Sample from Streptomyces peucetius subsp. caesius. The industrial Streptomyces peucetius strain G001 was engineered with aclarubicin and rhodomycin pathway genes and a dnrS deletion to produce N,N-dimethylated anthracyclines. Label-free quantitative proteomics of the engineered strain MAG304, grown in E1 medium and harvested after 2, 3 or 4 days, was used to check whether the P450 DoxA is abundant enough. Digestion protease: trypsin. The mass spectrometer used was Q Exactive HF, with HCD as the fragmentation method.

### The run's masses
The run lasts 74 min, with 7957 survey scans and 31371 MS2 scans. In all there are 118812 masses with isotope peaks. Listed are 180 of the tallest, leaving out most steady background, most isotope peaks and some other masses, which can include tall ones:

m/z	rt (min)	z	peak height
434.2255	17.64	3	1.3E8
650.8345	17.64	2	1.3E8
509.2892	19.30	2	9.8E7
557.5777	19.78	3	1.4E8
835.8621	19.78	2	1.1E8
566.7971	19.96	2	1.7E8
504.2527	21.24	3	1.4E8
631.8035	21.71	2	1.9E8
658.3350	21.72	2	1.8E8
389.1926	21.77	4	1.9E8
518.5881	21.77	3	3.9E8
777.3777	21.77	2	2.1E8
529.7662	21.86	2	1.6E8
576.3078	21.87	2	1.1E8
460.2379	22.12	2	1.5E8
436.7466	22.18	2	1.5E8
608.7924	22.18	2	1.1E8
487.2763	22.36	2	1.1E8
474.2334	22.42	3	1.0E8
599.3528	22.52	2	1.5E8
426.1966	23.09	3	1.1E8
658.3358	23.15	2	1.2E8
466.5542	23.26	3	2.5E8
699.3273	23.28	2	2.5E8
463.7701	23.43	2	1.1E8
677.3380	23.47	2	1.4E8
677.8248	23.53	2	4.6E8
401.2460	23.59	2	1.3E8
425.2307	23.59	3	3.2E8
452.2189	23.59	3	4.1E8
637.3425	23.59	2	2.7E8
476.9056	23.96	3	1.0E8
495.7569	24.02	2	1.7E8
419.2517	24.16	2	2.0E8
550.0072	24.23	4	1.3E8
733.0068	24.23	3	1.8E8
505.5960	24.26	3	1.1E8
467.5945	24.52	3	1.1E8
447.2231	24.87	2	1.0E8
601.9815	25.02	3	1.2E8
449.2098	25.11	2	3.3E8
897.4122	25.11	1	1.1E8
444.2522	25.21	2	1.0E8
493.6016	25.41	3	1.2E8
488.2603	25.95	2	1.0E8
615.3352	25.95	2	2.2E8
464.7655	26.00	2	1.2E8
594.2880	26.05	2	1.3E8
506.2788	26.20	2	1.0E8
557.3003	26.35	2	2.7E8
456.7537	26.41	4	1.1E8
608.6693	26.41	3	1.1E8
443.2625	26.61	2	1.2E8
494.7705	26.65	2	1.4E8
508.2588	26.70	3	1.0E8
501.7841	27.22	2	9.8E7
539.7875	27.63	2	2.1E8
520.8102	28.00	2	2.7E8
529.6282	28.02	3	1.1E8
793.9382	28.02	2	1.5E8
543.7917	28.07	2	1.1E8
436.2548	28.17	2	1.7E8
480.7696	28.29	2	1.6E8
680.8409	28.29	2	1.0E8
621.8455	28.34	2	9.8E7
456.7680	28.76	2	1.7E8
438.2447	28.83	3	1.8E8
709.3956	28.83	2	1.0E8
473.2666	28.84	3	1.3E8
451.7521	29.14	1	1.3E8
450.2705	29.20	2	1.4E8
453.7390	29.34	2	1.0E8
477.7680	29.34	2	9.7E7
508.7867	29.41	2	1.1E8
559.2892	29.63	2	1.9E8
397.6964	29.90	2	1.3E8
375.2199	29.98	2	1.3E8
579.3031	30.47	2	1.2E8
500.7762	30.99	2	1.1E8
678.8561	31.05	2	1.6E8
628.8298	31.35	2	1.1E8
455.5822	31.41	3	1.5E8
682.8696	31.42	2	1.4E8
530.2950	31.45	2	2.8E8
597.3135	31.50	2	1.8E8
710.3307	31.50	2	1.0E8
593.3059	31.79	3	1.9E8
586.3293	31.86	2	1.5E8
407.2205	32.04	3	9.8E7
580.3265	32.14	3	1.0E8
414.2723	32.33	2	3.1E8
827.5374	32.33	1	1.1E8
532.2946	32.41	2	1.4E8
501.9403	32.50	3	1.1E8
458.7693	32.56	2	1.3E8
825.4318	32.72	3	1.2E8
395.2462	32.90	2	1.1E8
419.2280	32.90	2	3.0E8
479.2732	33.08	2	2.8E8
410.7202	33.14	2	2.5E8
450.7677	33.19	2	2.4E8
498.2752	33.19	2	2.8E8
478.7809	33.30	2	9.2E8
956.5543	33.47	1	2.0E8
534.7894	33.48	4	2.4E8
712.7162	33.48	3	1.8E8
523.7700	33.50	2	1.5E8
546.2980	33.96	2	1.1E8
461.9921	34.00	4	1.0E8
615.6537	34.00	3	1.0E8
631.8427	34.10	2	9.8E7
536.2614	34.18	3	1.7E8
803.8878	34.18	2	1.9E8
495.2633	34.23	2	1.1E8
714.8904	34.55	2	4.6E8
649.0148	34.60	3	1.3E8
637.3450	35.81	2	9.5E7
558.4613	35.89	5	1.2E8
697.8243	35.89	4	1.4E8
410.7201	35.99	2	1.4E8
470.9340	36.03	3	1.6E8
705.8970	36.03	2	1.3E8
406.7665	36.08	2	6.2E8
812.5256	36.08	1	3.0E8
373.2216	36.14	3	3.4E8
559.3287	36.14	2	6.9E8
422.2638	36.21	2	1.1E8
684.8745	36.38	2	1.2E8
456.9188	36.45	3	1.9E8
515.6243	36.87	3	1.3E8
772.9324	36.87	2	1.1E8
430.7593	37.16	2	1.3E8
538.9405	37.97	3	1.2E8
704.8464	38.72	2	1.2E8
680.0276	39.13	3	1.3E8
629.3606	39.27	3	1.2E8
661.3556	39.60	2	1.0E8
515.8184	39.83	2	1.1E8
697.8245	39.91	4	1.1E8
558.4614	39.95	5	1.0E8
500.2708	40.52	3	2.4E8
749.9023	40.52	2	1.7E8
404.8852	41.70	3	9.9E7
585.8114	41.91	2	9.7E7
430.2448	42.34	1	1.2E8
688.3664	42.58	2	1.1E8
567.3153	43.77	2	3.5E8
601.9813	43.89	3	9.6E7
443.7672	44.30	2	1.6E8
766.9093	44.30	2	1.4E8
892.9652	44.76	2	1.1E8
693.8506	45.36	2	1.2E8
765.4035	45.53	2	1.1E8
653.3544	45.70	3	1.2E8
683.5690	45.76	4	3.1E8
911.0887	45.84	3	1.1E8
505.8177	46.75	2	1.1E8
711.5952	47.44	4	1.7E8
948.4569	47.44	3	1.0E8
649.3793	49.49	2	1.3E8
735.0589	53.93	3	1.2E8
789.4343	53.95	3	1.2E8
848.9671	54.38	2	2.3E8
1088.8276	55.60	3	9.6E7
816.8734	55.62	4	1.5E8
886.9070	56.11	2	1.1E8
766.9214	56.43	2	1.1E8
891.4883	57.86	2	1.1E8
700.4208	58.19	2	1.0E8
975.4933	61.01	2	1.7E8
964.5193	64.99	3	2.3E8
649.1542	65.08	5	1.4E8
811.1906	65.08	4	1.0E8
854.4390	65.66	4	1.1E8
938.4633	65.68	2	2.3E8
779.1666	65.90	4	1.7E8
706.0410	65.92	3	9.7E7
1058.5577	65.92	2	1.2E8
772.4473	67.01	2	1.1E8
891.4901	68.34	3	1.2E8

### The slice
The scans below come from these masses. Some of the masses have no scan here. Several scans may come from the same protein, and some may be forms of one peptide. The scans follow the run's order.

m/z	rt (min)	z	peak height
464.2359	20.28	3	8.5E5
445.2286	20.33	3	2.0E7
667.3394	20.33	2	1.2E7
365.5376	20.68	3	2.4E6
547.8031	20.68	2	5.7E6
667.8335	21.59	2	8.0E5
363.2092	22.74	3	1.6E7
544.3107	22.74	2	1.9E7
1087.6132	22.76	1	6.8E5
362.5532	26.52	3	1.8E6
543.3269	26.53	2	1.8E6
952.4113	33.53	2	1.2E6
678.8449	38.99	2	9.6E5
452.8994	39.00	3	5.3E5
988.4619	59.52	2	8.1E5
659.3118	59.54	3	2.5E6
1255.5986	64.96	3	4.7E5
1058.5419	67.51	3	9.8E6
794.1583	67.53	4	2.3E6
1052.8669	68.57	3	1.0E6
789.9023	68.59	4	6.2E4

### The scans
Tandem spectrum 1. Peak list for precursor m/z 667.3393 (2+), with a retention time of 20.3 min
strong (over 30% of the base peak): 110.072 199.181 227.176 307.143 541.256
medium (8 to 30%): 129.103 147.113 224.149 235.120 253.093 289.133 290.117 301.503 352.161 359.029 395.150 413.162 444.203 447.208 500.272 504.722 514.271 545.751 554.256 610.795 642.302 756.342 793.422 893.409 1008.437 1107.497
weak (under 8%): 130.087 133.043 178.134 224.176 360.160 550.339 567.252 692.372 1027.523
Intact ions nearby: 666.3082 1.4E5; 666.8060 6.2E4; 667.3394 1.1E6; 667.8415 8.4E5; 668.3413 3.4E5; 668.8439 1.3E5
Potential peptides: {"LLVDHNTPHC(cam)K": "near certain, 99%"}
Fragment annotation: 110.072: Imm-H, 129.103: y1-H2O+, 130.087: y1-NH3+, 133.043: Imm-C(cam), 147.113: y1+, 199.181: a2+, 227.176: b2+, 235.120: int. PH, 253.093: int. DH, 289.133: y2-H2O+, 290.117: y2-NH3+, 307.143: y2+, 352.161: int. VDH, 395.150: int. PHC(cam), 444.203: y3+, 447.208: y7++, 504.722: y8++, 514.271: b9++, 541.256: y4+, 554.256: y9++, 610.795: y10++, 642.302: y5+, 692.372: b6+, 756.342: y6+, 793.422: b7+, 893.409: y7+, 1008.437: y8+, 1027.523: b9+, 1107.497: y9+

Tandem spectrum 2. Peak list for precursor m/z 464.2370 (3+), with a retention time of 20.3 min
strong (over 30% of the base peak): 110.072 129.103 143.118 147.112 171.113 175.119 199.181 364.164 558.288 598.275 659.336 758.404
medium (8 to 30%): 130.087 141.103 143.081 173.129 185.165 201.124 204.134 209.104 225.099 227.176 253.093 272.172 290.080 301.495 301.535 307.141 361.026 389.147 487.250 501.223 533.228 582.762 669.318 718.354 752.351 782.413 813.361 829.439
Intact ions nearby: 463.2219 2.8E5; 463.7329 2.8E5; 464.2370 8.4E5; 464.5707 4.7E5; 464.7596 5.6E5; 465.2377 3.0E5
Compared with scan 1, this peptide measures about 57.03 Da heavier. The peaks in common include scan 1's b2+, y1+ and y2+. Moved by the same mass, divided by the ion's charge: scan 1's y3+ to 501.223, y4+ to 598.275, y6+ to 813.361, y8++ to 533.228, y9++ to 582.762.
Potential peptides: {"LLVDHNTPH(cam)C(cam)K": "likely, 75%", "other": "long shot, 25%"}
Fragment annotation: 110.072: Imm-H, 129.103: y1-H2O+, 130.087: y1-NH3+, 147.112: y1+, 199.181: a2+, 227.176: b2+, 307.141: y2+, 501.223: y3+, 533.228: y8++, 582.762: y9++, 598.275: y4+, 813.361: y6+

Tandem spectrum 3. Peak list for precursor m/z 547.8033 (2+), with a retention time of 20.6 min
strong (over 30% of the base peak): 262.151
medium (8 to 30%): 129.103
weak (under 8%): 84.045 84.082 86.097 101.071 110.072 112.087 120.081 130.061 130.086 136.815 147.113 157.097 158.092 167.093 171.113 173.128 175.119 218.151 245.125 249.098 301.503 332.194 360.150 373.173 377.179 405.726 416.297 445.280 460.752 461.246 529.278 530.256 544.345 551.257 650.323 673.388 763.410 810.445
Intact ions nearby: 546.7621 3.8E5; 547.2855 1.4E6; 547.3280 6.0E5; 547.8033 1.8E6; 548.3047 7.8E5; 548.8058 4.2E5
Potential peptides: {"GVQHEVLNAK": "near certain, 99%"}
Fragment annotation: 84.045: Imm-E-H2O, 84.082: Imm-K-NH3, 86.097: Imm-L/I, 101.071: Imm-Q, 110.072: Imm-H, 129.103: a2+, 130.086: y1-NH3+, 147.113: y1+, 157.097: b2+, 218.151: y2+, 332.194: y3+, 405.726: y7++, 445.280: y4+, 460.752: y8-H2O++, 461.246: y8-NH3++, 544.345: y5+, 551.257: b5+, 650.323: b6+, 673.388: y6+, 763.410: b7+, 810.445: y7+

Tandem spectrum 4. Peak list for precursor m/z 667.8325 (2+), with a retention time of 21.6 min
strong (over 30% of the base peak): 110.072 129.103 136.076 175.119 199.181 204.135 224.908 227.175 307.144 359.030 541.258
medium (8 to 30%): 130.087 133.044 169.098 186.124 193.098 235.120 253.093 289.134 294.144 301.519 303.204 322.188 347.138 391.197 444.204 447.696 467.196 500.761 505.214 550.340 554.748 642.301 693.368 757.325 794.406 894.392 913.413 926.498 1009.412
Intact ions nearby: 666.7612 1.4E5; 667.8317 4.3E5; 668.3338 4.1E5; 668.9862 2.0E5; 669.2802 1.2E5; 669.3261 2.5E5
Against scan 1, this peptide measures about 0.99 Da heavier. Recurring here: scan 1's b2+, y2+, y3+, y4+ and y5+. Shifted by that mass, divided by the ion's charge: that scan's b6+ to 693.368, b7+ to 794.406, y6+ to 757.325, y7+ to 894.392, y7++ to 447.696.
Potential peptides: {"LLVDHN(deam)TPHC(cam)K": "near certain, 99%"}
Fragment annotation: 110.072: Imm-H, 129.103: y1-H2O+, 130.087: y1-NH3+, 133.044: Imm-C(cam), 199.181: a2+, 227.175: b2+, 235.120: int. PH, 253.093: int. DH, 289.134: y2-H2O+, 307.144: y2+, 444.204: y3+, 447.696: y7++, 505.214: y8++, 541.258: y4+, 554.748: y9++, 642.301: y5+, 693.368: b6+, 757.325: y6+, 794.406: b7+, 894.392: y7+, 1009.412: y8+

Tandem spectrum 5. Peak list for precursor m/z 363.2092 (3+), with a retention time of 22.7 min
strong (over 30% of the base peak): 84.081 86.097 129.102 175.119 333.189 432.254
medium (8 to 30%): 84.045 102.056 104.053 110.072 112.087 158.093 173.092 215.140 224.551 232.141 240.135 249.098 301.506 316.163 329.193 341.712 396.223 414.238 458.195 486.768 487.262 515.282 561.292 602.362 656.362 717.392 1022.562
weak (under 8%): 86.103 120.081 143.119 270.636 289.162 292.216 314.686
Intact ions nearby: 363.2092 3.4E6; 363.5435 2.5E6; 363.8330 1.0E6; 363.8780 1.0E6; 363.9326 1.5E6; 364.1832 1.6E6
Potential peptides: {"LEKDGLVTGR": "near certain, 99%"}
Fragment annotation: 84.045: Imm-E-H2O, 84.081: Imm-K-NH3, 86.097: Imm-L/I, 102.056: Imm-E, 112.087: Imm-R-NH3, 158.093: y1-NH3+, 175.119: y1+, 215.140: a2+, 232.141: y2+, 316.163: y3-NH3+, 333.189: y3+, 414.238: int. KDGL, 432.254: y4+, 602.362: y6+, 656.362: b6+, 717.392: y7+

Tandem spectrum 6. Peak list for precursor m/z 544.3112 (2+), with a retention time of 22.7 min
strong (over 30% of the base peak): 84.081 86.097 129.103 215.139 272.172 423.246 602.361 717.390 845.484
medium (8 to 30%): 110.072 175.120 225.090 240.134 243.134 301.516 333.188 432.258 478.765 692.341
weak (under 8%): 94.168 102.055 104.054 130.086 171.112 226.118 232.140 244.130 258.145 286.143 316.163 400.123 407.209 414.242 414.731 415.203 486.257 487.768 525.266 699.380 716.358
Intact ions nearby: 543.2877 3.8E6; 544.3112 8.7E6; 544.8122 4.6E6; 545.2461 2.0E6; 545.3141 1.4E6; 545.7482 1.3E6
The same neutral mass as scan 5, in a different charge state and at about the same time. Recurring here: scan 5's y1+, y2+, y3+, y4+, y6+ and y7+.
Potential peptides: {"LEKDGLVTGR": "near certain, 99%"}
Fragment annotation: 84.081: Imm-K-NH3, 86.097: Imm-L/I, 102.055: Imm-E, 171.112: int. GL, 175.120: y1+, 215.139: a2+, 232.140: y2+, 240.134: int. EK-H2O, 243.134: b2+, 244.130: int. KD, 258.145: int. EK, 286.143: int. DGL, 316.163: y3-NH3+, 333.188: y3+, 414.242: y4-H2O+, 414.731: y8-NH3++, 423.246: y8++, 432.258: y4+, 478.765: y9-H2O++, 486.257: b4+, 487.768: y9++, 525.266: b5-H2O+, 602.361: y6+, 699.380: y7-H2O+, 717.390: y7+, 845.484: y8+

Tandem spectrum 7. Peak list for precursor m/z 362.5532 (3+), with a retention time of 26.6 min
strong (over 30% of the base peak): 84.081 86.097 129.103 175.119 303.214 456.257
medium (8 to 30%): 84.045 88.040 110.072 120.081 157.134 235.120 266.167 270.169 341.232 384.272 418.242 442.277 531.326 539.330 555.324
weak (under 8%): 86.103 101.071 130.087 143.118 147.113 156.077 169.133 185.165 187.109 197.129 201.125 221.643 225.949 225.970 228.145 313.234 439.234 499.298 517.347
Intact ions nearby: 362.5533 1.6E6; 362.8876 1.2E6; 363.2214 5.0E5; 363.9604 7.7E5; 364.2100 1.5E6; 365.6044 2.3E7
Potential peptides: {"RALDVLDKR": "near certain, 99%"}
Fragment annotation: 84.081: Imm-K-NH3, 86.097: Imm-L/I, 88.040: Imm-D, 175.119: y1+, 228.145: b2+, 266.167: y4++, 303.214: y2+, 313.234: a3+, 341.232: b3+, 418.242: y3+, 439.234: b4-NH3+, 456.257: b4+, 531.326: y4+, 555.324: b5+

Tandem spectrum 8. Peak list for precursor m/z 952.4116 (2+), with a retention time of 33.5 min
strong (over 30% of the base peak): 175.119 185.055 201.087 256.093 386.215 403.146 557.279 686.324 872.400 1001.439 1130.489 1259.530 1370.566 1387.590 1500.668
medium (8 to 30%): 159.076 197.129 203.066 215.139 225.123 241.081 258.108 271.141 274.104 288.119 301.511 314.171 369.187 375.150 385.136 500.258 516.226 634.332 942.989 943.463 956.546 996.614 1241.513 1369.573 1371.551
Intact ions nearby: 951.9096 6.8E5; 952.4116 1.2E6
Potential peptides: {"DSAEIQEEEWEGNPNR as its M+1 isotope": "near certain, 99%"}
Fragment annotation: 159.076: int. SA, 175.119: y1+, 185.055: b2-H2O+, 201.087: int. AE, 203.066: b2+, 256.093: b3-H2O+, 258.108: int. QE, 274.104: b3+, 288.119: int. SAE, 314.171: int. AEI, 369.187: y3-NH3+, 375.150: a4+, 385.136: b4-H2O+, 386.215: y3+, 403.146: b4+, 500.258: y4+, 516.226: b5+, 557.279: y5+, 686.324: y6+, 872.400: y7+, 1001.439: y8+, 1130.489: y9+, 1241.513: y10-H2O+, 1259.530: y10+, 1369.573: y11-H2O+, 1370.566: y11-NH3+, 1387.590: y11+, 1500.668: y12+

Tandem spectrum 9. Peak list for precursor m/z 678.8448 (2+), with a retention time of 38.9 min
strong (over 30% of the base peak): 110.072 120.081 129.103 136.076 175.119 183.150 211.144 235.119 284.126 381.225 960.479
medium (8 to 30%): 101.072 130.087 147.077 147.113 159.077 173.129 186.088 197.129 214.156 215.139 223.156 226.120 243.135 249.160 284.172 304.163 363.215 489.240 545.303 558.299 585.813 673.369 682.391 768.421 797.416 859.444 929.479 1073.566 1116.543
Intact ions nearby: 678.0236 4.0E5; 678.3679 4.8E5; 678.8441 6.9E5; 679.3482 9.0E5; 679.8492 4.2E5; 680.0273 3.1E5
Potential peptides: {"DAPLYDSLTPHK": "near certain, 99%"}
Fragment annotation: 110.072: Imm-H, 129.103: y1-H2O+, 130.087: y1-NH3+, 136.076: Imm-Y, 147.113: y1+, 159.077: a2+, 284.126: b3+, 284.172: y2+, 363.215: y3-H2O+, 381.225: y3+, 585.813: y10++, 682.391: y6+, 797.416: y7+, 960.479: y8+, 1073.566: y9+
Probably co-isolated: QLEQWQAAVER (2+), giving 175.119: y1+, 304.163: y2+, 545.303: y5+, 673.369: y6+, 859.444: y7+, 1116.543: y9+

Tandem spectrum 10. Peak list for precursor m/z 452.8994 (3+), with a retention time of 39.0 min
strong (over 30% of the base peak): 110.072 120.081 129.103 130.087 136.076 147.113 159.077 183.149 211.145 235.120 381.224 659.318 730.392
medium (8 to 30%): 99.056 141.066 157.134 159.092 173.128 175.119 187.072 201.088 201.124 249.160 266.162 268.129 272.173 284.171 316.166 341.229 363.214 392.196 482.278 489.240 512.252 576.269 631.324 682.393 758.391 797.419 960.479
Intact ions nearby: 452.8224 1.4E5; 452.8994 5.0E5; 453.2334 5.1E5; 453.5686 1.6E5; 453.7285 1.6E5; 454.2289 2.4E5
The same neutral mass as scan 9, at another charge and at about the same time. Recurring here: scan 9's y1+, y2+, y3+, y6+, y7+ and y8+.
Potential peptides: {"DAPLYDSLTPHK": "near certain, 99%"}
Fragment annotation: 110.072: Imm-H, 129.103: y1-H2O+, 130.087: y1-NH3+, 136.076: Imm-Y, 147.113: y1+, 159.077: a2+, 173.128: int. SL-CO, 183.149: int. PL-CO, 187.072: b2+, 201.124: int. SL, 211.145: int. PL, 235.120: int. PH, 266.162: y2-H2O+, 284.171: y2+, 363.214: y3-H2O+, 381.224: y3+, 482.278: y4+, 576.269: int. PLYDS, 682.393: y6+, 797.419: y7+, 960.479: y8+

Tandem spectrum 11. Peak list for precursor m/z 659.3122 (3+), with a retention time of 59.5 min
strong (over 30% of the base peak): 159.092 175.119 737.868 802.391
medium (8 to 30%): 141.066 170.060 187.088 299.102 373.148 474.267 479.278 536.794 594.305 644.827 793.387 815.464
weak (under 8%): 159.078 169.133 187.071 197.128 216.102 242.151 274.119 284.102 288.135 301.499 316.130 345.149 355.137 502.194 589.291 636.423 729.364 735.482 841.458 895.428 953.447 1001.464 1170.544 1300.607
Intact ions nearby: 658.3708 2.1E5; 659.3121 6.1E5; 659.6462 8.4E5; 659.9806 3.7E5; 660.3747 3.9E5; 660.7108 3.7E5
Potential peptides: {"ADWEWTDDVLRDAVER": "near certain, 99%"}
Fragment annotation: 159.078: a2+, 159.092: Imm-W, 175.119: y1+, 187.071: b2+, 288.135: int. WT, 316.130: int. WE, 355.137: b3-H2O+, 373.148: b3+, 474.267: y4+, 479.278: y8++, 502.194: b4+, 536.794: y9++, 589.291: y5+, 594.305: y10++, 644.827: y11++, 737.868: y12++, 793.387: y13-H2O++, 802.391: y13++, 841.458: y7-NH3+, 895.428: y14++

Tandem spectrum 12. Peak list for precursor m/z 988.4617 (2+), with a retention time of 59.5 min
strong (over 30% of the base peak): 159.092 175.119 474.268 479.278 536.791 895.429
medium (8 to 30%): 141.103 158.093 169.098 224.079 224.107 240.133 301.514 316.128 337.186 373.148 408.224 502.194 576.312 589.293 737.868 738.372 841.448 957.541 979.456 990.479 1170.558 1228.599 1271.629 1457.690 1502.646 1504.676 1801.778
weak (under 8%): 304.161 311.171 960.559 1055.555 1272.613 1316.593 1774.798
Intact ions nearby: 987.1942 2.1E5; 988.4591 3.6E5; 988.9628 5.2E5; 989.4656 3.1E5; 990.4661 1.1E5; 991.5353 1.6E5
Same neutral mass as scan 11, at another charge and at about the same time. Recurring here: scan 11's b4+, y1+, y4+, y5+, y8++, y9++, y12++ and y14++.
Potential peptides: {"ADWEWTDDVLRDAVER": "near certain, 99%"}
Fragment annotation: 158.093: y1-NH3+, 159.092: Imm-W, 175.119: y1+, 304.161: y2+, 316.128: int. WE, 373.148: b3+, 474.268: y4+, 479.278: y8++, 502.194: b4+, 536.791: y9++, 589.293: y5+, 737.868: y12++, 738.372: y12++ 13C, 841.448: y7-NH3+, 895.429: y14++, 957.541: y8+, 979.456: precursor-H2O++, 1055.555: y9-NH3+, 1271.629: y11-NH3+, 1457.690: y12-NH3+, 1502.646: b12+

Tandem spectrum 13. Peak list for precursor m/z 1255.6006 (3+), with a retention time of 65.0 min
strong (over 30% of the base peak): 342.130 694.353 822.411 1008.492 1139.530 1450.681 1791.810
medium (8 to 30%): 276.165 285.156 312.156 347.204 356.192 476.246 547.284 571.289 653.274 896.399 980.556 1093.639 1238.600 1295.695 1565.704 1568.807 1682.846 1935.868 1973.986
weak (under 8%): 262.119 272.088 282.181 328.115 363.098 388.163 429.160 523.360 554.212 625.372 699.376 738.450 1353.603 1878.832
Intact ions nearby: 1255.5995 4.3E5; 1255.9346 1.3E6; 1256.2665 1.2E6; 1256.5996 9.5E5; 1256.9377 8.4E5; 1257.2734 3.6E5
Potential peptides: {"NVAASGAKPLAISDC(cam)LNFGSPEDPDVMWQFAEATR": "near certain, 99%"}
Fragment annotation: 262.119: int. NF, 276.165: y2+, 282.181: int. PLA, 285.156: b3+, 312.156: int. PDV, 328.115: int. DPD, 342.130: int. PED, 347.204: y3+, 356.192: b4+, 363.098: int. SDC(cam), 388.163: int. C(cam)LN, 429.160: int. SPED, 476.246: y4+, 547.284: y5+, 554.212: int. PEDPD, 571.289: b7+, 653.274: int. PEDPDV, 694.353: y6+, 699.376: b8+, 822.411: y7+, 896.399: y15++, 980.556: b11+, 1008.492: y8+, 1093.639: b12+, 1139.530: y9+, 1238.600: y10+, 1295.695: b14+, 1450.681: y12+, 1565.704: y13+, 1568.807: b16+, 1682.846: b17+, 1791.810: y15+, 1878.832: y16+, 1935.868: y17+, 1973.986: b20+

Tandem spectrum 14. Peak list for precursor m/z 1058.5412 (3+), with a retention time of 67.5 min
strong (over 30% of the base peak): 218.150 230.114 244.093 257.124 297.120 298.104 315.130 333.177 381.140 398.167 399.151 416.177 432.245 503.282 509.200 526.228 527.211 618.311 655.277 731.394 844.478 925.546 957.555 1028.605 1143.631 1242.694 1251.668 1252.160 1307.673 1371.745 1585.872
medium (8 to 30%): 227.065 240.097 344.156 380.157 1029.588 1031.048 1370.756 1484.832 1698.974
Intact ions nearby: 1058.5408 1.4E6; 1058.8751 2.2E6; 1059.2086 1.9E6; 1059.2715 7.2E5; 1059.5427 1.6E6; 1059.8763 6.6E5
Potential peptides: {"QDATQQSQQVETMITNKVDALILDAVDAK": "near certain, 99%"}
Fragment annotation: 218.150: y2+, 227.065: b2-NH3+, 230.114: int. TQ, 244.093: b2+, 257.124: int. QQ, 297.120: b3-H2O+, 298.104: b3-NH3+, 315.130: b3+, 333.177: y3+, 344.156: int. QQS, 398.167: b4-H2O+, 399.151: b4-NH3+, 416.177: b4+, 432.245: y4+, 503.282: y5+, 526.228: b5-H2O+, 527.211: b5-NH3+, 618.311: y6+, 731.394: y7+, 844.478: y8+, 957.555: y9+, 1028.605: y10+, 1143.631: y11+, 1242.694: y12+, 1251.668: y23++, 1252.160: y23++ 13C, 1484.832: y14+, 1585.872: y15+, 1698.974: y16+

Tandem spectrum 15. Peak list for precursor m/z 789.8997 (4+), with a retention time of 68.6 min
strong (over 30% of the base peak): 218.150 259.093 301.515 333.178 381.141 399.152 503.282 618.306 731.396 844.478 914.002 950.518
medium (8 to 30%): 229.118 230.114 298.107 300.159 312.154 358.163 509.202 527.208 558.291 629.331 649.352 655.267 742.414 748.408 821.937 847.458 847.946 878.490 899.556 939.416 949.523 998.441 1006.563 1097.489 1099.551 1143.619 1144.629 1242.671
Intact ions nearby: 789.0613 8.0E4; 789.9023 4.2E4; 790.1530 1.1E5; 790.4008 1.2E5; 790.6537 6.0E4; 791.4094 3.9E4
Compared with scan 14, the neutral mass is about 17.03 Da lighter. The peaks in common include scan 14's y2+, y3+, y5+, y6+, y7+, y8+, y11+ and y12+. Shifted by that mass: scan 14's b4+ to 399.152.
Potential peptides: {"(pyro)-QDATQQSQQVETMITNKVDALILDAVDAK": "very likely, 90%"}
Fragment annotation: 218.150: y2+, 229.118: int. VE, 230.114: int. TQ, 298.107: b3+, 333.178: y3+, 381.141: b4-H2O+, 399.152: b4+, 503.282: y5+, 509.202: b5-H2O+, 527.208: b5+, 618.306: y6+, 655.267: b6+, 731.396: y7+, 844.478: y8+, 1097.489: b10+, 1143.619: y11+, 1144.629: y11+ 13C, 1242.671: y12+

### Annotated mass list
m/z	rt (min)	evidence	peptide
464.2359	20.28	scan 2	LLVDHNTPH(cam)C(cam)K (uncertain)
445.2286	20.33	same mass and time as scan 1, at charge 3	LLVDHNTPHC(cam)K
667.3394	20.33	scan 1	LLVDHNTPHC(cam)K
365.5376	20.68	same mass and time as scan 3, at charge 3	GVQHEVLNAK
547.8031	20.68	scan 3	GVQHEVLNAK
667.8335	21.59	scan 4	LLVDHN(deam)TPHC(cam)K
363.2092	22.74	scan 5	LEKDGLVTGR
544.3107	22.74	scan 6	LEKDGLVTGR
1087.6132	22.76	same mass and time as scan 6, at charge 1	LEKDGLVTGR
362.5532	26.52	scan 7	RALDVLDKR
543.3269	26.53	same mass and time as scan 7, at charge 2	RALDVLDKR
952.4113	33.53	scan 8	DSAEIQEEEWEGNPNR as its M+1 isotope
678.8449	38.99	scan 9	DAPLYDSLTPHK
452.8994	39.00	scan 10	DAPLYDSLTPHK
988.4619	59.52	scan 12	ADWEWTDDVLRDAVER
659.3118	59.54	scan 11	ADWEWTDDVLRDAVER
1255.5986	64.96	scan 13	NVAASGAKPLAISDC(cam)LNFGSPEDPDVMWQFAEATR
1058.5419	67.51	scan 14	QDATQQSQQVETMITNKVDALILDAVDAK
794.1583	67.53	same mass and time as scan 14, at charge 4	QDATQQSQQVETMITNKVDALILDAVDAK
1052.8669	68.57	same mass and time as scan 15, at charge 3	(pyro)-QDATQQSQQVETMITNKVDALILDAVDAK
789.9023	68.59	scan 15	(pyro)-QDATQQSQQVETMITNKVDALILDAVDAK